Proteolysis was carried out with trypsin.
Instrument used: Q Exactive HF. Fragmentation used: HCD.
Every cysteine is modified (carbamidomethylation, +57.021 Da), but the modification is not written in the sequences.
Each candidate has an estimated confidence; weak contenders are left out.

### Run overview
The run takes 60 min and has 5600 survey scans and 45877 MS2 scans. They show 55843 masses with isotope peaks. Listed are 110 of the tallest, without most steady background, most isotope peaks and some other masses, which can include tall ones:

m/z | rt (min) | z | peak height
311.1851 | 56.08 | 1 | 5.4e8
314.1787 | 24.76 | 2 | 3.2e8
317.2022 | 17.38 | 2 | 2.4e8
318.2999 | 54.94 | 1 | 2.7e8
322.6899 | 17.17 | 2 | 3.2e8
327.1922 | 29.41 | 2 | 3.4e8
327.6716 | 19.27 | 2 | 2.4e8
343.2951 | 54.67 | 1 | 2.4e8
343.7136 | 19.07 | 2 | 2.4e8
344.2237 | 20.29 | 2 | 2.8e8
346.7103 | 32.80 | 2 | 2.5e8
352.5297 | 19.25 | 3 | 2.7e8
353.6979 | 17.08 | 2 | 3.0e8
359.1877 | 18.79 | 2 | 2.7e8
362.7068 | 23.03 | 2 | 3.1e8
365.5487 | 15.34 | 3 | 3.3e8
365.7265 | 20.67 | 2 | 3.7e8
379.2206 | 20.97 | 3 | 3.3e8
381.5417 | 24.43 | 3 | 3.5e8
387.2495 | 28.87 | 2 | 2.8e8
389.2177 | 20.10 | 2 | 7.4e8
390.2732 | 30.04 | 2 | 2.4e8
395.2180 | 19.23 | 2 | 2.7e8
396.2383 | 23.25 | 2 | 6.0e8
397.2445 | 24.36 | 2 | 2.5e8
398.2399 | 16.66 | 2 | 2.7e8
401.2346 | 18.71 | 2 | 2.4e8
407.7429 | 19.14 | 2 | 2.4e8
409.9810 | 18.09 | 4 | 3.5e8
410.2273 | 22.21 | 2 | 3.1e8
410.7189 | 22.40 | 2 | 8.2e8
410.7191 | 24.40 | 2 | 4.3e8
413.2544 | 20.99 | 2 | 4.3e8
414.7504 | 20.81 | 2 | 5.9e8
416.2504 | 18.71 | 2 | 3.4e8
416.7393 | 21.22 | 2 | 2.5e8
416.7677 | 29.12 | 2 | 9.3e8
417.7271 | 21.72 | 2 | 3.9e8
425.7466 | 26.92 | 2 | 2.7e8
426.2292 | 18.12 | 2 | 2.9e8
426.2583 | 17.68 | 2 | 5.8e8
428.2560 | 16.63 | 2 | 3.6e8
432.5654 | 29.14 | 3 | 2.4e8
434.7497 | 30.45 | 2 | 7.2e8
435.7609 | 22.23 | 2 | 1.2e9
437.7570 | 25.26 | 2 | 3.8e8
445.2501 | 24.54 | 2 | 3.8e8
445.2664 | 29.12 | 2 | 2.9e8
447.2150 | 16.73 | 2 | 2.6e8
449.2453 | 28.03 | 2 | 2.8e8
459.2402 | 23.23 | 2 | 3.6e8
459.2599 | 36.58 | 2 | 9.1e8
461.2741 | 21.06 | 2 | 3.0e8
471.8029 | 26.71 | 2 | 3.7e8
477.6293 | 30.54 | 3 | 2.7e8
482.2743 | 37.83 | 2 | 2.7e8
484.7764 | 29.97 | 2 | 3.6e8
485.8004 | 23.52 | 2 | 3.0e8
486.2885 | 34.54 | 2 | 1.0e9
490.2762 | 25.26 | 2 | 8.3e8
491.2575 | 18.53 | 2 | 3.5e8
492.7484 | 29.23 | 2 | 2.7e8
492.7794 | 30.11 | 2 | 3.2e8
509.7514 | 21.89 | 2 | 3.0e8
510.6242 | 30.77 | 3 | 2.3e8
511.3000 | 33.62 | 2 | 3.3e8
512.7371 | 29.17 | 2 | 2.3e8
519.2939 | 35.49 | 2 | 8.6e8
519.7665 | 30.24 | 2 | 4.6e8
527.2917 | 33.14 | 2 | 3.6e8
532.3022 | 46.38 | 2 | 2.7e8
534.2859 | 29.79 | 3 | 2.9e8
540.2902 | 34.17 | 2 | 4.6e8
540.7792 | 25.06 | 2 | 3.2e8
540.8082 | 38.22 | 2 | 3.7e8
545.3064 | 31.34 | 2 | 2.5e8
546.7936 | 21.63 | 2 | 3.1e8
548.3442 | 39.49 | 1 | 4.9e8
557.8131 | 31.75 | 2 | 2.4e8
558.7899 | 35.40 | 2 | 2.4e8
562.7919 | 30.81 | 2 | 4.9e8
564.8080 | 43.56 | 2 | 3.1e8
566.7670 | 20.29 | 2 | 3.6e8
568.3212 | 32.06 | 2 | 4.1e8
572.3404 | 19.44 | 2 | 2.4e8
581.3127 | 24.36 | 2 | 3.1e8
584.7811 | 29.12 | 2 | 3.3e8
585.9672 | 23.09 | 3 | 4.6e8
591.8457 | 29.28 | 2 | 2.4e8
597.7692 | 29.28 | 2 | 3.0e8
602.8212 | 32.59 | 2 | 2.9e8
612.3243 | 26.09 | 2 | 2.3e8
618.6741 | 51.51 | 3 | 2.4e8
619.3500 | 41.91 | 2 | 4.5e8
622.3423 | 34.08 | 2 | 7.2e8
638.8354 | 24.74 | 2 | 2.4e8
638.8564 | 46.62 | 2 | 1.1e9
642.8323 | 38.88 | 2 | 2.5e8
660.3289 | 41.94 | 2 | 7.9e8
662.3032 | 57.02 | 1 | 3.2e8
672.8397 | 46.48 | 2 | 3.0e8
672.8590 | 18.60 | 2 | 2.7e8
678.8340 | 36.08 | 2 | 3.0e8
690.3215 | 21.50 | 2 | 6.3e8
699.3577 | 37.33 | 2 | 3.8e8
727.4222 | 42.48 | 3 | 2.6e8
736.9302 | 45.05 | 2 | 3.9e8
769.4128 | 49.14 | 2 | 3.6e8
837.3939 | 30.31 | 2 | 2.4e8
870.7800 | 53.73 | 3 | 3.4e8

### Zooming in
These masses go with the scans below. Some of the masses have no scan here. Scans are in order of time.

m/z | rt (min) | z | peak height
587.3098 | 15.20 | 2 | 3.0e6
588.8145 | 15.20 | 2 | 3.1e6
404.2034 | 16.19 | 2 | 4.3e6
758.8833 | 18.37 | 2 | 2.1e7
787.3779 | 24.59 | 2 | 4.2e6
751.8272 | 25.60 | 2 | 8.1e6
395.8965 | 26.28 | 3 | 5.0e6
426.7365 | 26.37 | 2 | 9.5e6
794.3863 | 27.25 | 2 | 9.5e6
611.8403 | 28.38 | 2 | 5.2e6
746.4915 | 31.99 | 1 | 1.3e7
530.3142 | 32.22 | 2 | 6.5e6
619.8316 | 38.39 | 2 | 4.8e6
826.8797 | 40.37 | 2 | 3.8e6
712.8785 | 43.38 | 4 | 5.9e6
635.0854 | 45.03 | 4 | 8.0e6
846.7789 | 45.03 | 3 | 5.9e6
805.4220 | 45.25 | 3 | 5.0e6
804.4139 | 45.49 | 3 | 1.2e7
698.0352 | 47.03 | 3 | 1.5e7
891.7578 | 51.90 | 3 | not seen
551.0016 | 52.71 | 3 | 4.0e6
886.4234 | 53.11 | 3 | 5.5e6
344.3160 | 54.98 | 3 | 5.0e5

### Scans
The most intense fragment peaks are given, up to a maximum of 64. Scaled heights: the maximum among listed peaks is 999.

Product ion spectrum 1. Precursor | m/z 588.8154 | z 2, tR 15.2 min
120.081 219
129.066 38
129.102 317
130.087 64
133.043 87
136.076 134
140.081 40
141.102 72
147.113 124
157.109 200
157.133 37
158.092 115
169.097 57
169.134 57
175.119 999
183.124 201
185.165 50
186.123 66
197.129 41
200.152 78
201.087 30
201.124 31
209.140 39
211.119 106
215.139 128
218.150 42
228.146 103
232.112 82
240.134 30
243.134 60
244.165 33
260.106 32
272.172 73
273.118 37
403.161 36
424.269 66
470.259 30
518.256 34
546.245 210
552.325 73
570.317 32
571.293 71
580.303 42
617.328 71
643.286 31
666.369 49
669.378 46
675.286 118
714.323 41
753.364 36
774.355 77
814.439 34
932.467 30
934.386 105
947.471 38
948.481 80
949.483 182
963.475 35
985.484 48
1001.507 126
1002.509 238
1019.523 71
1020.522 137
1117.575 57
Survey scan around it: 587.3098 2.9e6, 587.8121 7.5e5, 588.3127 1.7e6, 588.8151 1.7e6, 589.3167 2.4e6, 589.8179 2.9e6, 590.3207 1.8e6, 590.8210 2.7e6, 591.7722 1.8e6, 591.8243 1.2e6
Top hit: RAPVQNFADR picked at isotope +3
Match confidence: 99%
Peak identities: y1 (175.12); imm. F (120.08); y1-H2O (157.11); y1-NH3 (158.09); b2-NH3 (211.12); b2 (228.15); a2 (200.15); b5 (552.33); b4 (424.27); b6 (666.37); y2-NH3 (273.12)

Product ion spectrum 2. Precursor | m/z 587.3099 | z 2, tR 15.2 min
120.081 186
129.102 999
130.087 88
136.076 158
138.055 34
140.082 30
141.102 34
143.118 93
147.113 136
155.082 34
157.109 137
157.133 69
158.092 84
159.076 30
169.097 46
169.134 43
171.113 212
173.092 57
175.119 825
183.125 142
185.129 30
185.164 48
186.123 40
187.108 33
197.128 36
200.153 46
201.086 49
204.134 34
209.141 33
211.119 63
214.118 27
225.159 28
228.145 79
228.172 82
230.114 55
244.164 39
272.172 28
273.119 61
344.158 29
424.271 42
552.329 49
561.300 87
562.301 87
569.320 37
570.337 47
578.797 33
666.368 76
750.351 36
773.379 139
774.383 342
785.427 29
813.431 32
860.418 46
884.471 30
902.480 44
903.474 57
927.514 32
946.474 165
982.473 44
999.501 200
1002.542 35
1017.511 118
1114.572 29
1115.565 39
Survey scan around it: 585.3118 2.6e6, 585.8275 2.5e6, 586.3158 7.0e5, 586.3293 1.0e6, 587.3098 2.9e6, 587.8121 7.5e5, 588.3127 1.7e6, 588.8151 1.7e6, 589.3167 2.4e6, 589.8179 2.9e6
Top hit: RAPVQNFADR
Match confidence: 99%
Peak identities: y1 (175.12); b9 (999.50); imm. F (120.08); y8 (946.47); y1-H2O (157.11); y9 (1017.51); y1-NH3 (158.09); b2 (228.15); b6 (666.37); b2-NH3 (211.12); y2-NH3 (273.12); b5 (552.33); a2 (200.15); b9-NH3 (982.47); b4 (424.27); y6 (750.35); p-NH3^2+ (578.80); b7 (813.43); b8 (884.47); y3-NH3 (344.16)

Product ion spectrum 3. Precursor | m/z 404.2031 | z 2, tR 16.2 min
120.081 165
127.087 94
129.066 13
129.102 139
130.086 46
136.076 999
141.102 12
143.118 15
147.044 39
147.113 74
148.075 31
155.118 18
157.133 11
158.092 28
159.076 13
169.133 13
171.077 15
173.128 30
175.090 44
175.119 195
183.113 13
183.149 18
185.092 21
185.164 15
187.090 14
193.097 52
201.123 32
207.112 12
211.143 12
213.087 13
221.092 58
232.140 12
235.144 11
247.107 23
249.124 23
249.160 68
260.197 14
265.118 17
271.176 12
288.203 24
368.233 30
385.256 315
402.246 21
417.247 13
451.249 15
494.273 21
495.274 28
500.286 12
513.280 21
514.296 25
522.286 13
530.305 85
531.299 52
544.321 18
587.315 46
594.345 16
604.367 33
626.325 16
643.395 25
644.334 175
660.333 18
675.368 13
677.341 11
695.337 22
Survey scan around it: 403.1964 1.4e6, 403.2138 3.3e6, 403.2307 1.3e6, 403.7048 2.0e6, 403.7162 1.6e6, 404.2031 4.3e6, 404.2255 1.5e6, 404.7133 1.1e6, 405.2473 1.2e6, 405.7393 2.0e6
Top hit: YGSDPLR
Match confidence: 99%
Peak identities: imm. Y (136.08); y3 (385.26); y1 (175.12); y6 (644.33); b2 (221.09); a2 (193.10); y5 (587.32); y3-NH3 (368.23); y1-NH3 (158.09); y2 (288.20); internal DP-CO (185.09); internal PL-CO (183.15); y6-H2O (626.33); internal DP (213.09); y2-NH3 (271.18); y4 (500.29); internal PL (211.14)

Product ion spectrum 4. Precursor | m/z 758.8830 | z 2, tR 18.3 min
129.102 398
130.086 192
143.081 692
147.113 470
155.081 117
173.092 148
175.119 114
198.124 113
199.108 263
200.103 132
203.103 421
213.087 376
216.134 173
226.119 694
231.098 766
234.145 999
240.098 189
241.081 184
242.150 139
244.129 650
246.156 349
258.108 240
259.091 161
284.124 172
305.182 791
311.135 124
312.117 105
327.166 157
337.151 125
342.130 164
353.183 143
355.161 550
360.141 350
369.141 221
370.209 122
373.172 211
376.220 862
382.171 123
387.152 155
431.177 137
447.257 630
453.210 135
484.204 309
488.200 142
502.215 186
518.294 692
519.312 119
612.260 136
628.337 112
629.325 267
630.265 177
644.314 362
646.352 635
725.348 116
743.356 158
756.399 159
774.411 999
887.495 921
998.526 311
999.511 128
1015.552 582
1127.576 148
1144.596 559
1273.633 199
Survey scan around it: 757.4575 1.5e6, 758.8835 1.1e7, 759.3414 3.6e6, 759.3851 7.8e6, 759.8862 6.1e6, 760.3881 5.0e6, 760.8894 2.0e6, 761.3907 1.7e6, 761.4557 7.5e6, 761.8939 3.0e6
Top hit: AATEEQLQQAAAASK
Match confidence: 99%
Peak identities: y8 (774.41); y2 (234.15); y9 (887.50); y4 (376.22); y3 (305.18); internal TE (231.10); b3-H2O (226.12); b2 (143.08); y6 (518.29); b3 (244.13); y7 (646.35); y5 (447.26); y10 (1015.55); y11 (1144.60); b4-H2O (355.16); y1 (147.11); internal TE-CO (203.10); y1-H2O (129.10); internal TE-H2O (213.09); internal TEE (360.14); y10-NH3 (998.53); b5-H2O (484.20); y7-NH3 (629.33); internal EQ (258.11); internal EEQ-H2O (369.14); b4 (373.17); y12 (1273.63); y1-NH3 (130.09); internal EQ-H2O (240.10); b5 (502.22); internal EE-H2O (241.08); a3 (216.13); internal TEE-H2O (342.13); internal EE (259.09); y8-H2O (756.40); b7 (743.36); internal EEQ (387.15); internal AT (173.09); y11-NH3 (1127.58); internal TEEQ (488.20); internal QL (242.15); internal ATEE (431.18); b6-H2O (612.26); internal QA (200.10); internal QLQ (370.21); internal AT-H2O (155.08); b7-H2O (725.35); y7-H2O (628.34)

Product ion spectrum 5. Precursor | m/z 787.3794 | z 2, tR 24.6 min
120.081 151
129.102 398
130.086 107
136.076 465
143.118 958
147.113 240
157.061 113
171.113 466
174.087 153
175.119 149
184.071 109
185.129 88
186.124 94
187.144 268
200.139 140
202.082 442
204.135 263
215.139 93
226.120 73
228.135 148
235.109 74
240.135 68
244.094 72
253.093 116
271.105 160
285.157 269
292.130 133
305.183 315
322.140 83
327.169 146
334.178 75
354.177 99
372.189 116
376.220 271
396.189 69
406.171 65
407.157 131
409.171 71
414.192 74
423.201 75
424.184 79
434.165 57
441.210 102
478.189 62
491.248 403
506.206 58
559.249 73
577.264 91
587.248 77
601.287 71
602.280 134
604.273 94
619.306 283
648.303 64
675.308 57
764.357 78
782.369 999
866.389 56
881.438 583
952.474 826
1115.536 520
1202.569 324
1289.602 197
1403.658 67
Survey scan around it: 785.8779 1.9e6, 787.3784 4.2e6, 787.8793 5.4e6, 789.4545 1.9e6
Top hit: GLNSSYAVYQDATGK
Match confidence: 99%
Peak identities: y7 (782.37); a2 (143.12); y9 (952.47); y8 (881.44); y10 (1115.54); b2 (171.11); imm. Y (136.08); internal NS (202.08); y5 (491.25); y1-H2O (129.10); y11 (1202.57); y3 (305.18); y6 (619.31); y4 (376.22); b3 (285.16); y2 (204.14); y1 (147.11); y12 (1289.60); internal NS-CO (174.09); internal LN (228.14); internal LN-CO (200.14); y6-NH3 (602.28); internal YQ (292.13); internal YQD (407.16); b4 (372.19); internal NS-H2O (184.07); y1-NH3 (130.09); b5-H2O (441.21); b4-H2O (354.18); b6-H2O (604.27); y2-H2O (186.12); internal SYA (322.14); y7-H2O (764.36); internal YAV (334.18); internal YA (235.11); internal QD (244.09); internal SSYA (409.17); y13 (1403.66); b7-H2O (675.31)

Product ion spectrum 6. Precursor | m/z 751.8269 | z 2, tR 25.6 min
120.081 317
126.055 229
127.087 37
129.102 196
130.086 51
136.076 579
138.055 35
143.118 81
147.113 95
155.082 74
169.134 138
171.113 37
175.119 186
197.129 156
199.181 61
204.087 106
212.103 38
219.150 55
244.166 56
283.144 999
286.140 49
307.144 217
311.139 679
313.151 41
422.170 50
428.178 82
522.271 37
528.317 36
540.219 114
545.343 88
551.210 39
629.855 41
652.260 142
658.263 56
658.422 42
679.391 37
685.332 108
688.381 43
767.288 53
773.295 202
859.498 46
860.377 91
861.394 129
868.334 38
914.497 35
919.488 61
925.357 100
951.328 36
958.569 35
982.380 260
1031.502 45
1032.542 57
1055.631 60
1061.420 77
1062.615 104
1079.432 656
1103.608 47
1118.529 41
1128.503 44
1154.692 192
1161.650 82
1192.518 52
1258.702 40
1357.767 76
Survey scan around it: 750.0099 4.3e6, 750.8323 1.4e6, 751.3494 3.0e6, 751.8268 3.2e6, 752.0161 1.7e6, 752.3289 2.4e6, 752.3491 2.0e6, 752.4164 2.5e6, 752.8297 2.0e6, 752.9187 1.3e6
Top hit: YFLPGGTDTEDCK
Match confidence: 99%
Peak identities: a2 (283.14); b2 (311.14); y10 (1079.43); imm. Y (136.08); imm. F (120.08); y9 (982.38); y2 (307.14); y1-H2O (129.10); y5 (652.26); y10^2+ (540.22); y8 (925.36); y1 (147.11); internal PGGTD (428.18); y10-H2O (1061.42); internal PG (155.08); y6 (767.29); y11 (1192.52); y1-NH3 (130.09); y3 (422.17); internal PGGT (313.15); y4 (551.21); y7 (868.33); internal PGG (212.10); internal PG-CO (127.09)

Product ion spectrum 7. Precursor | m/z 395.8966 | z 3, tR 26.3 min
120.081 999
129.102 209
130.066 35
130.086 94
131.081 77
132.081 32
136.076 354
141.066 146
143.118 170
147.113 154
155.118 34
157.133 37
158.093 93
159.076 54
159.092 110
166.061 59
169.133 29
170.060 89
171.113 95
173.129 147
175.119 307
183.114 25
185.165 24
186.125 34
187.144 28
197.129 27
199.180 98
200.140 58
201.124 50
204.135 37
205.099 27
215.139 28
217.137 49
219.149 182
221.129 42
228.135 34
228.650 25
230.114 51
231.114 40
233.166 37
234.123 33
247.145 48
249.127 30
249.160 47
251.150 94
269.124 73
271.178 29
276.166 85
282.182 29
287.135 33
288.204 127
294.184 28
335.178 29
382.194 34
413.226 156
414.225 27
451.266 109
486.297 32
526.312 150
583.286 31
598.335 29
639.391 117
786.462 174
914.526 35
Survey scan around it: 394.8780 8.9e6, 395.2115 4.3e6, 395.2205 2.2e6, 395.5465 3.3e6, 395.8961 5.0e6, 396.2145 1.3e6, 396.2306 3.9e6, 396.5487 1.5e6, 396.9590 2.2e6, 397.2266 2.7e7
Top hit: IGTQFLLHTR
Match confidence: 99%
Peak identities: imm. F (120.08); y1 (175.12); y6 (786.46); a2 (143.12); y3 (413.23); y4 (526.31); internal GT-H2O (141.07); y5 (639.39); b2 (171.11); internal LH (251.15); y1-NH3 (158.09); y2 (276.17); internal GT-CO (131.08); internal GTQ-H2O (269.12); internal GT (159.08); internal TQ (230.11); y7 (914.53); internal GTQ (287.14)

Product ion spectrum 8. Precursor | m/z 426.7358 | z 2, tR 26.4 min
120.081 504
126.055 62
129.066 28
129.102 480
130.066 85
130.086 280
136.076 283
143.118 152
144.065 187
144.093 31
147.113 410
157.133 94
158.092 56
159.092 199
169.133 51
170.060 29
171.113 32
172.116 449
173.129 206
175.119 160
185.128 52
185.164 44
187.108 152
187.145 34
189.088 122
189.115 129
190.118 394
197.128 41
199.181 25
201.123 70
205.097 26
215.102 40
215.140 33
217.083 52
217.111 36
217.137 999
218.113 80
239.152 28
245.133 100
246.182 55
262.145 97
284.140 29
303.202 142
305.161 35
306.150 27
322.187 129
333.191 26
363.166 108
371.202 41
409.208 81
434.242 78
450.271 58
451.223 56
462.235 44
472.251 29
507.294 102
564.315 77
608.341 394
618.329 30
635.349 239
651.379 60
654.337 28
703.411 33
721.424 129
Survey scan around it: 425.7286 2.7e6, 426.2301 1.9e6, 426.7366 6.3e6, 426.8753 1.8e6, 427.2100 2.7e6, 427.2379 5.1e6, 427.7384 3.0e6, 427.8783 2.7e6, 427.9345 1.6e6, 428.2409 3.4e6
Top hit: MLTGFGVK
Match confidence: 99%
Peak identities: a2 (217.14); imm. F (120.08); y1-H2O (129.10); y1 (147.11); y6 (608.34); y1-NH3 (130.09); y3 (303.20); y7 (721.42); internal TGFG (363.17); y5 (507.29); b2 (245.13); y4 (450.27); y2 (246.18); y7-H2O (703.41)

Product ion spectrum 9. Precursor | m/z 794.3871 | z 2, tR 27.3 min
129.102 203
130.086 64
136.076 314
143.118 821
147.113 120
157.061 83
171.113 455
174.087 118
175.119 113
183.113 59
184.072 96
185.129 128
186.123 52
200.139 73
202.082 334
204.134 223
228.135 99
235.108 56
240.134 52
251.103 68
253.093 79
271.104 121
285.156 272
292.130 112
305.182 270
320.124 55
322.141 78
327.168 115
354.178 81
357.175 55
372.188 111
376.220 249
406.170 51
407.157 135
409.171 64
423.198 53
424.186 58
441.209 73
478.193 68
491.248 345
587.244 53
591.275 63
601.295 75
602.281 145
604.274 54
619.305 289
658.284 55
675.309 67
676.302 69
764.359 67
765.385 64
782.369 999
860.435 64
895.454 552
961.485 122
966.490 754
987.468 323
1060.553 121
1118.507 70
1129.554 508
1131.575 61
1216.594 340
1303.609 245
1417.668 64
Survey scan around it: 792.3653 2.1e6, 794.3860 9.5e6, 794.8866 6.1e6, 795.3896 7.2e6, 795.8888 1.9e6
Top hit: not identified

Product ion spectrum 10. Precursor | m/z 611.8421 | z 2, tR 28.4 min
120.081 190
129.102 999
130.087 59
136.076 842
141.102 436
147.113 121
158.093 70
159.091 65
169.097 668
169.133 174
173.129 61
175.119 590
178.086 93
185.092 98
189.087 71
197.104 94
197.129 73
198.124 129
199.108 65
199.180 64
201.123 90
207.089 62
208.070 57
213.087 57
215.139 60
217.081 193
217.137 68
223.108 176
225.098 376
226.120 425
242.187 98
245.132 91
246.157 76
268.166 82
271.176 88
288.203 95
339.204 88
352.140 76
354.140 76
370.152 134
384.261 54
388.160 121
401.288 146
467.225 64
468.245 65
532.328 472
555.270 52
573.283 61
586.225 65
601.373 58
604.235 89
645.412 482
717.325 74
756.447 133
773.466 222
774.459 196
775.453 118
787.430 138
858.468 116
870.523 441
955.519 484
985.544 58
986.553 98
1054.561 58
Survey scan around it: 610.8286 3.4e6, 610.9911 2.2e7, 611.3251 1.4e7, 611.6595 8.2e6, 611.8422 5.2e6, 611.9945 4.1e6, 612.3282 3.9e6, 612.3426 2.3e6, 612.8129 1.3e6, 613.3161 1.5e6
Top hit: APVPAGELLEAR
Match confidence: 99%
Peak identities: b2 (169.10); y1 (175.12); y9 (955.52); a2 (141.10); internal PAG (226.12); y7 (787.43); y8 (858.47); b3 (268.17); y2 (246.16); y1-NH3 (158.09); internal PAGEL (468.25)
Further peaks fit a co-eluting peptide: YSHSELKDPQIMLLR/3 at m/z 610.66, with y2 (288.20); b3 (388.16); y3 (401.29); y4 (532.33); b5 (604.24); y5 (645.41); b6 (717.33); y6 (773.47); y7 (870.52); y8 (985.54)

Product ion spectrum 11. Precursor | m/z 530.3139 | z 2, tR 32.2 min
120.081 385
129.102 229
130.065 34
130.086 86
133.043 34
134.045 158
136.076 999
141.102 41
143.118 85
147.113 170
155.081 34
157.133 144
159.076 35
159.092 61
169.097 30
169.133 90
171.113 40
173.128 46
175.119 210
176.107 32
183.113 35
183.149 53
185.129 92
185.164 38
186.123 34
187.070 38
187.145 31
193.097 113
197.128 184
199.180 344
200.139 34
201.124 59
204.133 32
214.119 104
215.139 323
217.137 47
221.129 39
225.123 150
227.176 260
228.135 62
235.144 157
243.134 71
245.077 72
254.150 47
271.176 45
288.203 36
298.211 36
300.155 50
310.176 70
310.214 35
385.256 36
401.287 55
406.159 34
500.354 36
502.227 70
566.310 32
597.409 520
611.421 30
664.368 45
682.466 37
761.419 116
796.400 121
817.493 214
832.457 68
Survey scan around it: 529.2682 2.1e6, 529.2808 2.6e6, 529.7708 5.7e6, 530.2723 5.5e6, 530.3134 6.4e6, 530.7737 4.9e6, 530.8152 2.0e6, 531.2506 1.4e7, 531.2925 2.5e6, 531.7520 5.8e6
Top hit: ELGYPVIIR
Match confidence: 99%
Peak identities: imm. Y (136.08); y5 (597.41); a2 (215.14); y7 (817.49); y1 (175.12); b2-H2O (225.12); b2 (243.13); y3 (401.29); b3 (300.16); y2-NH3 (271.18); y4 (500.35); y2 (288.20); internal PVI (310.21)

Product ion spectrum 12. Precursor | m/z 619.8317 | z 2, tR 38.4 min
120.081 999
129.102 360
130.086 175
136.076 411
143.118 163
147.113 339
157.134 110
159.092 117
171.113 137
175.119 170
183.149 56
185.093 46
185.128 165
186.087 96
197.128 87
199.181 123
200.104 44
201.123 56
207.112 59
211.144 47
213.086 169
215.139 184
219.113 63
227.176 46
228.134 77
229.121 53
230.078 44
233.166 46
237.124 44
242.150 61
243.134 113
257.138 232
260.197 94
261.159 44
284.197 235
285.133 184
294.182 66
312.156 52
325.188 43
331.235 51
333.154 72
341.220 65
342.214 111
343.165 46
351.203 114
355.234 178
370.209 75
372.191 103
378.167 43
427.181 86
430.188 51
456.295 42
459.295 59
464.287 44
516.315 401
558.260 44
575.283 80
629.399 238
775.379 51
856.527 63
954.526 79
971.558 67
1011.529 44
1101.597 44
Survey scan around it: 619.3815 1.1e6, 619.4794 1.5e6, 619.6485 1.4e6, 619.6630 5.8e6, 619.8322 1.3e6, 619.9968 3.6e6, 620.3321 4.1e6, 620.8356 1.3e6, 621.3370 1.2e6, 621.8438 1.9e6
Top hit: HFYVDLLGFK
Match confidence: 99%
Peak identities: imm. F (120.08); imm. Y (136.08); y1-H2O (129.10); y1 (147.11); internal LLG (284.20); a2 (257.14); b2 (285.13); y1-NH3 (130.09); y3 (351.20); y8 (954.53); y2 (294.18); b3-H2O (430.19); b6 (775.38); y4 (464.29); y9 (1101.60); internal YVD (378.17)
Further peaks fit a co-eluting peptide: ELFANPDVDGGLIGGAALK/3 at m/z 619.66, with b2 (243.13); y2 (260.20); y3 (331.24); y5 (459.30); y6 (516.32); b5 (575.28); y7 (629.40); y10 (856.53); y11 (971.56)

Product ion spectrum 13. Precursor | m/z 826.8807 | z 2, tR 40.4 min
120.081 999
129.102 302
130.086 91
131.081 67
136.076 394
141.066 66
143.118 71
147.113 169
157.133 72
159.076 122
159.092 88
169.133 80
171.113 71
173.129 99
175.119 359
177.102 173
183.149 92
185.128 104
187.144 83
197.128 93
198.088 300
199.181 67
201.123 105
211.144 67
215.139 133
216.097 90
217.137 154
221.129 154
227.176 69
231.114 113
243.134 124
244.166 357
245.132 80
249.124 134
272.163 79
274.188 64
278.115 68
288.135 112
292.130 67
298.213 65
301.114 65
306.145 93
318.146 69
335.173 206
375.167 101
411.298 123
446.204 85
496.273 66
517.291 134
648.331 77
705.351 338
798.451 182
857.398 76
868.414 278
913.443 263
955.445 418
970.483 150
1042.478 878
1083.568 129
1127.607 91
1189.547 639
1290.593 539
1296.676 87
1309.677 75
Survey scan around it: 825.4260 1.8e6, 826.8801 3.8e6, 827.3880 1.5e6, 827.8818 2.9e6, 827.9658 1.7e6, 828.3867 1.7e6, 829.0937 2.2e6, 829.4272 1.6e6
Top hit: ASGFTFSSYGMGWVR
Match confidence: 99%
Peak identities: imm. F (120.08); y9 (1042.48); y10 (1189.55); y11 (1290.59); y8 (955.45); imm. Y (136.08); y1 (175.12); y6 (705.35); b3-H2O (198.09); y7 (868.41); internal FT-CO (221.13); internal FT (249.12); y4 (517.29); b2 (159.08); internal FT-H2O (231.11); internal GFT-H2O (288.14); internal GFT (306.15); b3 (216.10); imm. W (159.09); b5-H2O (446.20); y5 (648.33); a2 (131.08); internal SGF (292.13); b2-H2O (141.07); y2 (274.19)

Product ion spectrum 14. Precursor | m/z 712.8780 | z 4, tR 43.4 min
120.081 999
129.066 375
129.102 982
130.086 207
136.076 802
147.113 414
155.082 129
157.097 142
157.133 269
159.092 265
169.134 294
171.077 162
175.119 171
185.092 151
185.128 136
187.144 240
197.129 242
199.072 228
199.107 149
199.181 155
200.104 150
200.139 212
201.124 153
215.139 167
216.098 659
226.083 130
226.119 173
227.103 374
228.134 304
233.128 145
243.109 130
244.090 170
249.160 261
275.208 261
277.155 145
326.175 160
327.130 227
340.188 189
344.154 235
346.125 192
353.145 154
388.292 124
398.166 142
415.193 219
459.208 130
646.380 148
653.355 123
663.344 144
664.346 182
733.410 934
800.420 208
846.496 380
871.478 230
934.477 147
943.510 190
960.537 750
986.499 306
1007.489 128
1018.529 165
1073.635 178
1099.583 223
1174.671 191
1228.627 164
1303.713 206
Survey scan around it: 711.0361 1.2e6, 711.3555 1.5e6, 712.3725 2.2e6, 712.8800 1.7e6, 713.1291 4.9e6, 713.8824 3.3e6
Top hit: TNQAINEASIKDFIETLNISEEIKK
Match confidence: 99%
Peak identities: imm. F (120.08); y1-H2O (129.10); y6 (733.41); y8 (960.54); b2 (216.10); y1 (147.11); y7 (846.50); internal IN (228.13); internal AI-CO (157.13); y2 (275.21); internal TL-H2O (197.13); internal TL-CO (187.14); b3 (344.15); b2-NH3 (199.07); b3-NH3 (327.13); b4 (415.19); internal IN-CO (200.14); y1-NH3 (130.09); y11 (1303.71); internal SEE (346.13); y10 (1174.67); y8-NH3 (943.51); internal TL (215.14); internal SI (201.12); internal QA (200.10); y5 (646.38); b4-NH3 (398.17); internal AI (185.13); internal NQ (243.11); internal ISEE (459.21); y3 (388.29)

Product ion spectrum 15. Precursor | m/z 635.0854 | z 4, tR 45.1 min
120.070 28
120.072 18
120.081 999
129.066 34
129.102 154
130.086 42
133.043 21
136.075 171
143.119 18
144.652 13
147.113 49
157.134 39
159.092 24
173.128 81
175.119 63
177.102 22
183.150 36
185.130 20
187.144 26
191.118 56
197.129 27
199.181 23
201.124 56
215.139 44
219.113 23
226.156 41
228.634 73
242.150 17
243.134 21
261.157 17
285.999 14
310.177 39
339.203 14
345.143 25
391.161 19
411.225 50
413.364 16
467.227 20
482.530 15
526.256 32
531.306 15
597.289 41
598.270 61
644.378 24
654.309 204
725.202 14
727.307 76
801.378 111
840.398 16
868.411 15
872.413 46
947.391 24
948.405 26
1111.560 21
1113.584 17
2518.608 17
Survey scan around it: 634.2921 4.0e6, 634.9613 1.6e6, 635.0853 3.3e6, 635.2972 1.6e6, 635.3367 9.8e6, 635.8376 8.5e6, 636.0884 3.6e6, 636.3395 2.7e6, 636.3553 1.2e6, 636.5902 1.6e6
Top hit: KPTFGICLGHQLLSLAFGADTYK
Match confidence: 99%
Peak identities: imm. F (120.08); y6 (654.31); imm. Y (136.08); y1-H2O (129.10); y7 (801.38); internal LS-CO (173.13); b4-H2O^2+ (228.63); internal LS (201.12); internal AF-CO (191.12); y3 (411.23); y1 (147.11); y8 (872.41); y1-NH3 (130.09); b2 (226.16); y5 (597.29); internal LA-CO (157.13); y2 (310.18); internal GA (129.07); y4 (526.26); internal GADT (345.14); b6 (644.38); internal AF (219.11); imm. C(cam) (133.04); internal LA (185.13); internal FGAD (391.16); internal QL (242.15)

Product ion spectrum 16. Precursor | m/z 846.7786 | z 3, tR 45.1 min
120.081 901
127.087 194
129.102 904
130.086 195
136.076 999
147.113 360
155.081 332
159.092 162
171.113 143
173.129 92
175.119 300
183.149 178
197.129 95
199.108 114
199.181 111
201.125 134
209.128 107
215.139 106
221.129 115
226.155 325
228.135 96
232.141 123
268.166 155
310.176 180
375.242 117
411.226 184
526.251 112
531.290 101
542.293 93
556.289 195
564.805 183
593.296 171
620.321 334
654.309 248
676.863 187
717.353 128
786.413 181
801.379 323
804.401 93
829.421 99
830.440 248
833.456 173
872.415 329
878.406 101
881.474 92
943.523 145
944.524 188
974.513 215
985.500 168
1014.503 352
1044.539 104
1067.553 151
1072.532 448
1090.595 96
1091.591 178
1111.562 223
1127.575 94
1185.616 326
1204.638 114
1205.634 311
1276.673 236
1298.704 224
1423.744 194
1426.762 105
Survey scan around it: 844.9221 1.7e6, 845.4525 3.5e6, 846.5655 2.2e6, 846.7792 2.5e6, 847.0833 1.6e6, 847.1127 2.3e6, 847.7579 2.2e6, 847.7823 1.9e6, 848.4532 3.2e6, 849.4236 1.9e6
Top hit: KPTFGICLGHQLLSLAFGADTYK picked at isotope +1
Match confidence: 98%
Peak identities: imm. Y (136.08); y1-H2O (129.10); imm. F (120.08); y10 (1072.53); y1 (147.11); b11^2+ (620.32); y8 (872.42); y11 (1185.62); b2 (226.16); y7 (801.38); y6 (654.31); y12 (1298.70); b10 (1111.56); b9 (974.51); y1-NH3 (130.09); b10^2+ (556.29); b12^2+ (676.86); y3 (411.23); y2 (310.18); b15^2+ (833.46); y9 (985.50); internal GI (171.11); internal LS (201.13); internal PT (199.11); y4 (526.25); b2-NH3 (209.13); y13 (1426.76); b5 (531.29); b7 (804.40); internal LS-CO (173.13)

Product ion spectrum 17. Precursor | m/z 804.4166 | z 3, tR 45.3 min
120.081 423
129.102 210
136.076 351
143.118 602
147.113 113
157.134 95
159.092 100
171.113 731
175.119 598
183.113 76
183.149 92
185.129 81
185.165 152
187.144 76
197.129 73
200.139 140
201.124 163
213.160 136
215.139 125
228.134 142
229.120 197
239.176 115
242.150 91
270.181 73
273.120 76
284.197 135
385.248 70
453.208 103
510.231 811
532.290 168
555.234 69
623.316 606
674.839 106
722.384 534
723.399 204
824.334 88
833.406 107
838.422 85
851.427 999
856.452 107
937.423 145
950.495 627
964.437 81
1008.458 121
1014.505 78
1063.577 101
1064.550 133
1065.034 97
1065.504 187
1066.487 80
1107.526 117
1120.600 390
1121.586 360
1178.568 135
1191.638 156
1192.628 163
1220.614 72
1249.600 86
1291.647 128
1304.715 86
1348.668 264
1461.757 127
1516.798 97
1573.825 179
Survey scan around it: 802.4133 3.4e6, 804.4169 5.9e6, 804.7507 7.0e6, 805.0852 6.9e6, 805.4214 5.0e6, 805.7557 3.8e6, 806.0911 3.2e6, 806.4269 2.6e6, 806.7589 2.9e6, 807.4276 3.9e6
Top hit: VALTGQMHGPDLAGLVEVLGYDR
Match confidence: 99%
Peak identities: y7 (851.43); y4 (510.23); b2 (171.11); y8 (950.50); y5 (623.32); a2 (143.12); y1 (175.12); y6 (722.38); y10 (1120.60); imm. Y (136.08); b14 (1348.67); internal DL (229.12); y15 (1573.83); y9^2+ (532.29); internal DL-CO (201.12); y11 (1191.64); internal LV-CO (185.17); internal LV (213.16); b3 (284.20); b13 (1291.65); b15 (1461.76); internal LT (215.14); b11 (1107.53); b14^2+ (674.84); y3 (453.21); y9 (1063.58); y14 (1516.80); internal AL-CO (157.13); internal LAG (242.15); y12 (1304.72); b8 (838.42); internal AL (185.13); internal LT-CO (187.14); y2-NH3 (273.12); internal LT-H2O (197.13); internal GLV (270.18); b12 (1220.61); b4 (385.25)

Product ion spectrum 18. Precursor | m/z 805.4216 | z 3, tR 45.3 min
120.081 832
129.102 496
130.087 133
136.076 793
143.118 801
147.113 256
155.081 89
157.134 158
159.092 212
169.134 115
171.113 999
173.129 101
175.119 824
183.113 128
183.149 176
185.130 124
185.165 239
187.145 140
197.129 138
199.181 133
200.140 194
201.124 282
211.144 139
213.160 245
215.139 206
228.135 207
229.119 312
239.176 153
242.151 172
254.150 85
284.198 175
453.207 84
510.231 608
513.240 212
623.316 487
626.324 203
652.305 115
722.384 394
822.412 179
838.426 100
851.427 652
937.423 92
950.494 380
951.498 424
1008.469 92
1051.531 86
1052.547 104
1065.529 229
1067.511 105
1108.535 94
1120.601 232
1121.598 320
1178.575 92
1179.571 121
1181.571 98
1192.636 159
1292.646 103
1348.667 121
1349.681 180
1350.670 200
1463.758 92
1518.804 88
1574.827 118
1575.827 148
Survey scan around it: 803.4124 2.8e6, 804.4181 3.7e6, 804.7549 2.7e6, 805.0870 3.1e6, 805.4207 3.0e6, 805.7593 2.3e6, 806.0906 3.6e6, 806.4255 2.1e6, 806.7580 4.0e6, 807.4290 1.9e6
Top hit: VALTGQMHGPDLAGLVEVLGYDR picked at isotope +3
Match confidence: 99%
Peak identities: b2 (171.11); y1 (175.12); a2 (143.12); imm. Y (136.08); y7 (851.43); y4 (510.23); y5 (623.32); y8 isotope (951.50); y6 (722.38); y8 (950.49); y10 isotope (1121.60); internal DL (229.12); internal DL-CO (201.12); internal LV (213.16); internal LV-CO (185.17); y10 (1120.60); internal LT (215.14); b14 isotope (1349.68); b3 (284.20); internal LAG (242.15); internal AL-CO (157.13); internal LT-CO (187.15); internal LT-H2O (197.13); internal AL (185.13); b14 (1348.67); b21-H2O^2+ (1052.55); b8 (838.43); internal GP (155.08); y3 (453.21)

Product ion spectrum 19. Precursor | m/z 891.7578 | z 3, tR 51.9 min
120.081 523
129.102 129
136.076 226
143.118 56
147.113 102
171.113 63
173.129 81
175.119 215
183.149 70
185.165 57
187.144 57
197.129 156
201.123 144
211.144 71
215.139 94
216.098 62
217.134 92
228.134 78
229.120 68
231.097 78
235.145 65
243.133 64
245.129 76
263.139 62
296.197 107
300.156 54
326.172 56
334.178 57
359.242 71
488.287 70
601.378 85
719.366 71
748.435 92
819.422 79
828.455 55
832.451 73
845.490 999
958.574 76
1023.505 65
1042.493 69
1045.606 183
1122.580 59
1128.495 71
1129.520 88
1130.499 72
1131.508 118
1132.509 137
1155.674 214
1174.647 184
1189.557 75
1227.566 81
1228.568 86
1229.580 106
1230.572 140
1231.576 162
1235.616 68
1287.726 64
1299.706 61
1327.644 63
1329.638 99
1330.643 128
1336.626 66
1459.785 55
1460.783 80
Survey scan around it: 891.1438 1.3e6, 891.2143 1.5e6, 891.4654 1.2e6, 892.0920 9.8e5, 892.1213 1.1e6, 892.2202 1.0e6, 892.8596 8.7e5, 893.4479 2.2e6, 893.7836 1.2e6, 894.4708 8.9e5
Top hit: TFDIHAEIDFFLGEAM[Oxidation]SAASAVADK picked at isotope +1
Match confidence: 55%
Could also be: KWTDLEDAFRSEDEFFPSQIGR (prob. 10%); something unlisted (prob. 35%)
The fragments do not clearly separate these candidates.
Peak identities, assuming the first: imm. F (120.08); y1-H2O (129.10); y1 (147.11); y9 (819.42); b10 (1189.56); b9 (1042.49); b11 (1336.63)

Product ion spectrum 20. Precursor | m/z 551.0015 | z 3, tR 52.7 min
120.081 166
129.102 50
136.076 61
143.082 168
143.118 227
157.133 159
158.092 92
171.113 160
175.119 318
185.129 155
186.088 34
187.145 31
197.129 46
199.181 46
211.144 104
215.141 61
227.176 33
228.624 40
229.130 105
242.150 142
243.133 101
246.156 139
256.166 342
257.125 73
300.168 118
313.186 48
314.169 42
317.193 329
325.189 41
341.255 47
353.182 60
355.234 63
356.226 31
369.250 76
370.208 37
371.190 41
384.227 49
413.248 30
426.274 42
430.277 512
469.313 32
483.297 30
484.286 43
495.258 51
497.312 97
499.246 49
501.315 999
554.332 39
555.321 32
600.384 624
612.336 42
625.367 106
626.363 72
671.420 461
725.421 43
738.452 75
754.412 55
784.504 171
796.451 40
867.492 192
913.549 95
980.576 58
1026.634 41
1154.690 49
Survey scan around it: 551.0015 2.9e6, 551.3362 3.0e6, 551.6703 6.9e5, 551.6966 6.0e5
Top hit: AALLQGALELAVAIAAR
Match confidence: 99%
Peak identities: y5 (501.32); y6 (600.38); y4 (430.28); y7 (671.42); b3 (256.17); y3 (317.19); y1 (175.12); internal AV-CO (143.12); b9 (867.49); y8 (784.50); b2 (143.08); internal AV (171.11); internal AL-CO (157.13); internal AL (185.13); internal LQ (242.15); y2 (246.16); y3-NH3 (300.17); b7 (625.37); y2-NH3 (229.13); internal LE (243.13); b5 (497.31); y9 (913.55); y1-NH3 (158.09); b4 (369.25); b8 (738.45); internal QGA (257.13); internal LLQ (355.23); internal LE-CO (215.14); b10 (980.58); y12 (1154.69); a4 (341.26); internal LL-CO (199.18); y5-NH3 (484.29); internal ALLQ (426.27); internal ALE (314.17); y10 (1026.63); internal GALE (371.19); b6 (554.33); internal LQGA (370.21); internal QG (186.09); internal LL (227.18); a5 (469.31); y4-NH3 (413.25)

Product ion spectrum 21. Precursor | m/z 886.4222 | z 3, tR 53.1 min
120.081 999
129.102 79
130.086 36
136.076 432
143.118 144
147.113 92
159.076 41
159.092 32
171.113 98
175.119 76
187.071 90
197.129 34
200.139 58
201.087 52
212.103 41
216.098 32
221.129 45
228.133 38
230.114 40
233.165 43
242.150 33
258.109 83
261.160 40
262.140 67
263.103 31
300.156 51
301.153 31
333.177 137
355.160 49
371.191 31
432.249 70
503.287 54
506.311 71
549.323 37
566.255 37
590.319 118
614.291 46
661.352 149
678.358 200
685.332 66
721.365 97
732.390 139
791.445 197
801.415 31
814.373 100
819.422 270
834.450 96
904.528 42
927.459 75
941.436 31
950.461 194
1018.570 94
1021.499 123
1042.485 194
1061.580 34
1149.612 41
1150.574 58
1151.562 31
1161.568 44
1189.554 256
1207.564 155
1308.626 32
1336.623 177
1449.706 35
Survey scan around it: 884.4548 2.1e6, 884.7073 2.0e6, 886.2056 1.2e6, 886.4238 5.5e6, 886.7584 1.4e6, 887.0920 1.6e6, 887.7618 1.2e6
Top hit: TFDIHAEIDFFLGEAMSAASAVADK picked at isotope +1
Match confidence: 99%
Peak identities: imm. F (120.08); y9 (819.42); b10 (1189.55); b9 (1042.49); y10 (950.46); b11 (1336.62); y13 (1207.56); y7 (661.35); internal LG-CO (143.12); y8 (732.39); y3 (333.18); y11 (1021.50); y6 (590.32); b7 (814.37); internal LG (171.11); y1 (147.11); internal GE (187.07); internal GEA (258.11); y1-H2O (129.10); b8 (927.46); y4 (432.25); y2 (262.14); b6 (685.33); y5 (503.29); internal AE (201.09); internal LGE (300.16); b5 (614.29); a2 (221.13); internal FL-CO (233.17); internal SA (159.08); internal SAA-H2O (212.10); internal SAA (230.11); internal FL (261.16); y1-NH3 (130.09); b12 (1449.71); internal AVA (242.15); a11 (1308.63); internal AASA (301.15); y9-H2O (801.42); internal LGEA (371.19); internal FD (263.10)

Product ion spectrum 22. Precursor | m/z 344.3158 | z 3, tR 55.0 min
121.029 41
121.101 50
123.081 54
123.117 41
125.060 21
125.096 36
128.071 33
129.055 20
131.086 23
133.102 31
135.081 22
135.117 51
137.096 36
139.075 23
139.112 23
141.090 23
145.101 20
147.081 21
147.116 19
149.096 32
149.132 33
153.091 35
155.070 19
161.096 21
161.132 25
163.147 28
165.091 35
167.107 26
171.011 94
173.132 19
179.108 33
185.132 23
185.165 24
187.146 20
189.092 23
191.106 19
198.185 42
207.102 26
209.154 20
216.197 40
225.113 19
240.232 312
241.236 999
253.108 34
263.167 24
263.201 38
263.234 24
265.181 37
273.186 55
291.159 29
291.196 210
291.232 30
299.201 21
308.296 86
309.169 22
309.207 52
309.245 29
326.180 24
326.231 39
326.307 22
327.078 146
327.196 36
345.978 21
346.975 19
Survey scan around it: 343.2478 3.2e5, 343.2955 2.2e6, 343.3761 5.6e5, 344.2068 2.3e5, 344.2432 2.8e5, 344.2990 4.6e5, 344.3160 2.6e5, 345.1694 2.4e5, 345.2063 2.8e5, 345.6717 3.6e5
Top hit: no confident match

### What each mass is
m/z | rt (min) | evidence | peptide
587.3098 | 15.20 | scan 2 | RAPVQNFADR
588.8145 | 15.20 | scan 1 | RAPVQNFADR picked at isotope +3
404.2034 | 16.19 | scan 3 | YGSDPLR
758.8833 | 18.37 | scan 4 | AATEEQLQQAAAASK
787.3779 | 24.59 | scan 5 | GLNSSYAVYQDATGK
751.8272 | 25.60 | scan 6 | YFLPGGTDTEDCK
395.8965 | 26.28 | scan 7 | IGTQFLLHTR
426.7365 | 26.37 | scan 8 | MLTGFGVK
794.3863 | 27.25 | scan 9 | unknown
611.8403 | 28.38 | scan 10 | APVPAGELLEAR
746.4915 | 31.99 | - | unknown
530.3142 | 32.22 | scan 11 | ELGYPVIIR
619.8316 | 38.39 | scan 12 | HFYVDLLGFK
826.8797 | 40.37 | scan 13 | ASGFTFSSYGMGWVR
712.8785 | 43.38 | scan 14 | TNQAINEASIKDFIETLNISEEIKK
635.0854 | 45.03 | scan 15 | KPTFGICLGHQLLSLAFGADTYK
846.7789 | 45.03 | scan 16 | KPTFGICLGHQLLSLAFGADTYK picked at isotope +1
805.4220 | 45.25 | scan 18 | VALTGQMHGPDLAGLVEVLGYDR picked at isotope +3
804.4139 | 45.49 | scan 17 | VALTGQMHGPDLAGLVEVLGYDR
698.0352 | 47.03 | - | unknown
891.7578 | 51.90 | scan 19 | TFDIHAEIDFFLGEAM[Oxidation]SAASAVADK picked at isotope +1 (uncertain)
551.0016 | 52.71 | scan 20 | AALLQGALELAVAIAAR
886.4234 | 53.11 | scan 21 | TFDIHAEIDFFLGEAMSAASAVADK picked at isotope +1
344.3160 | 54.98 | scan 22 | unknown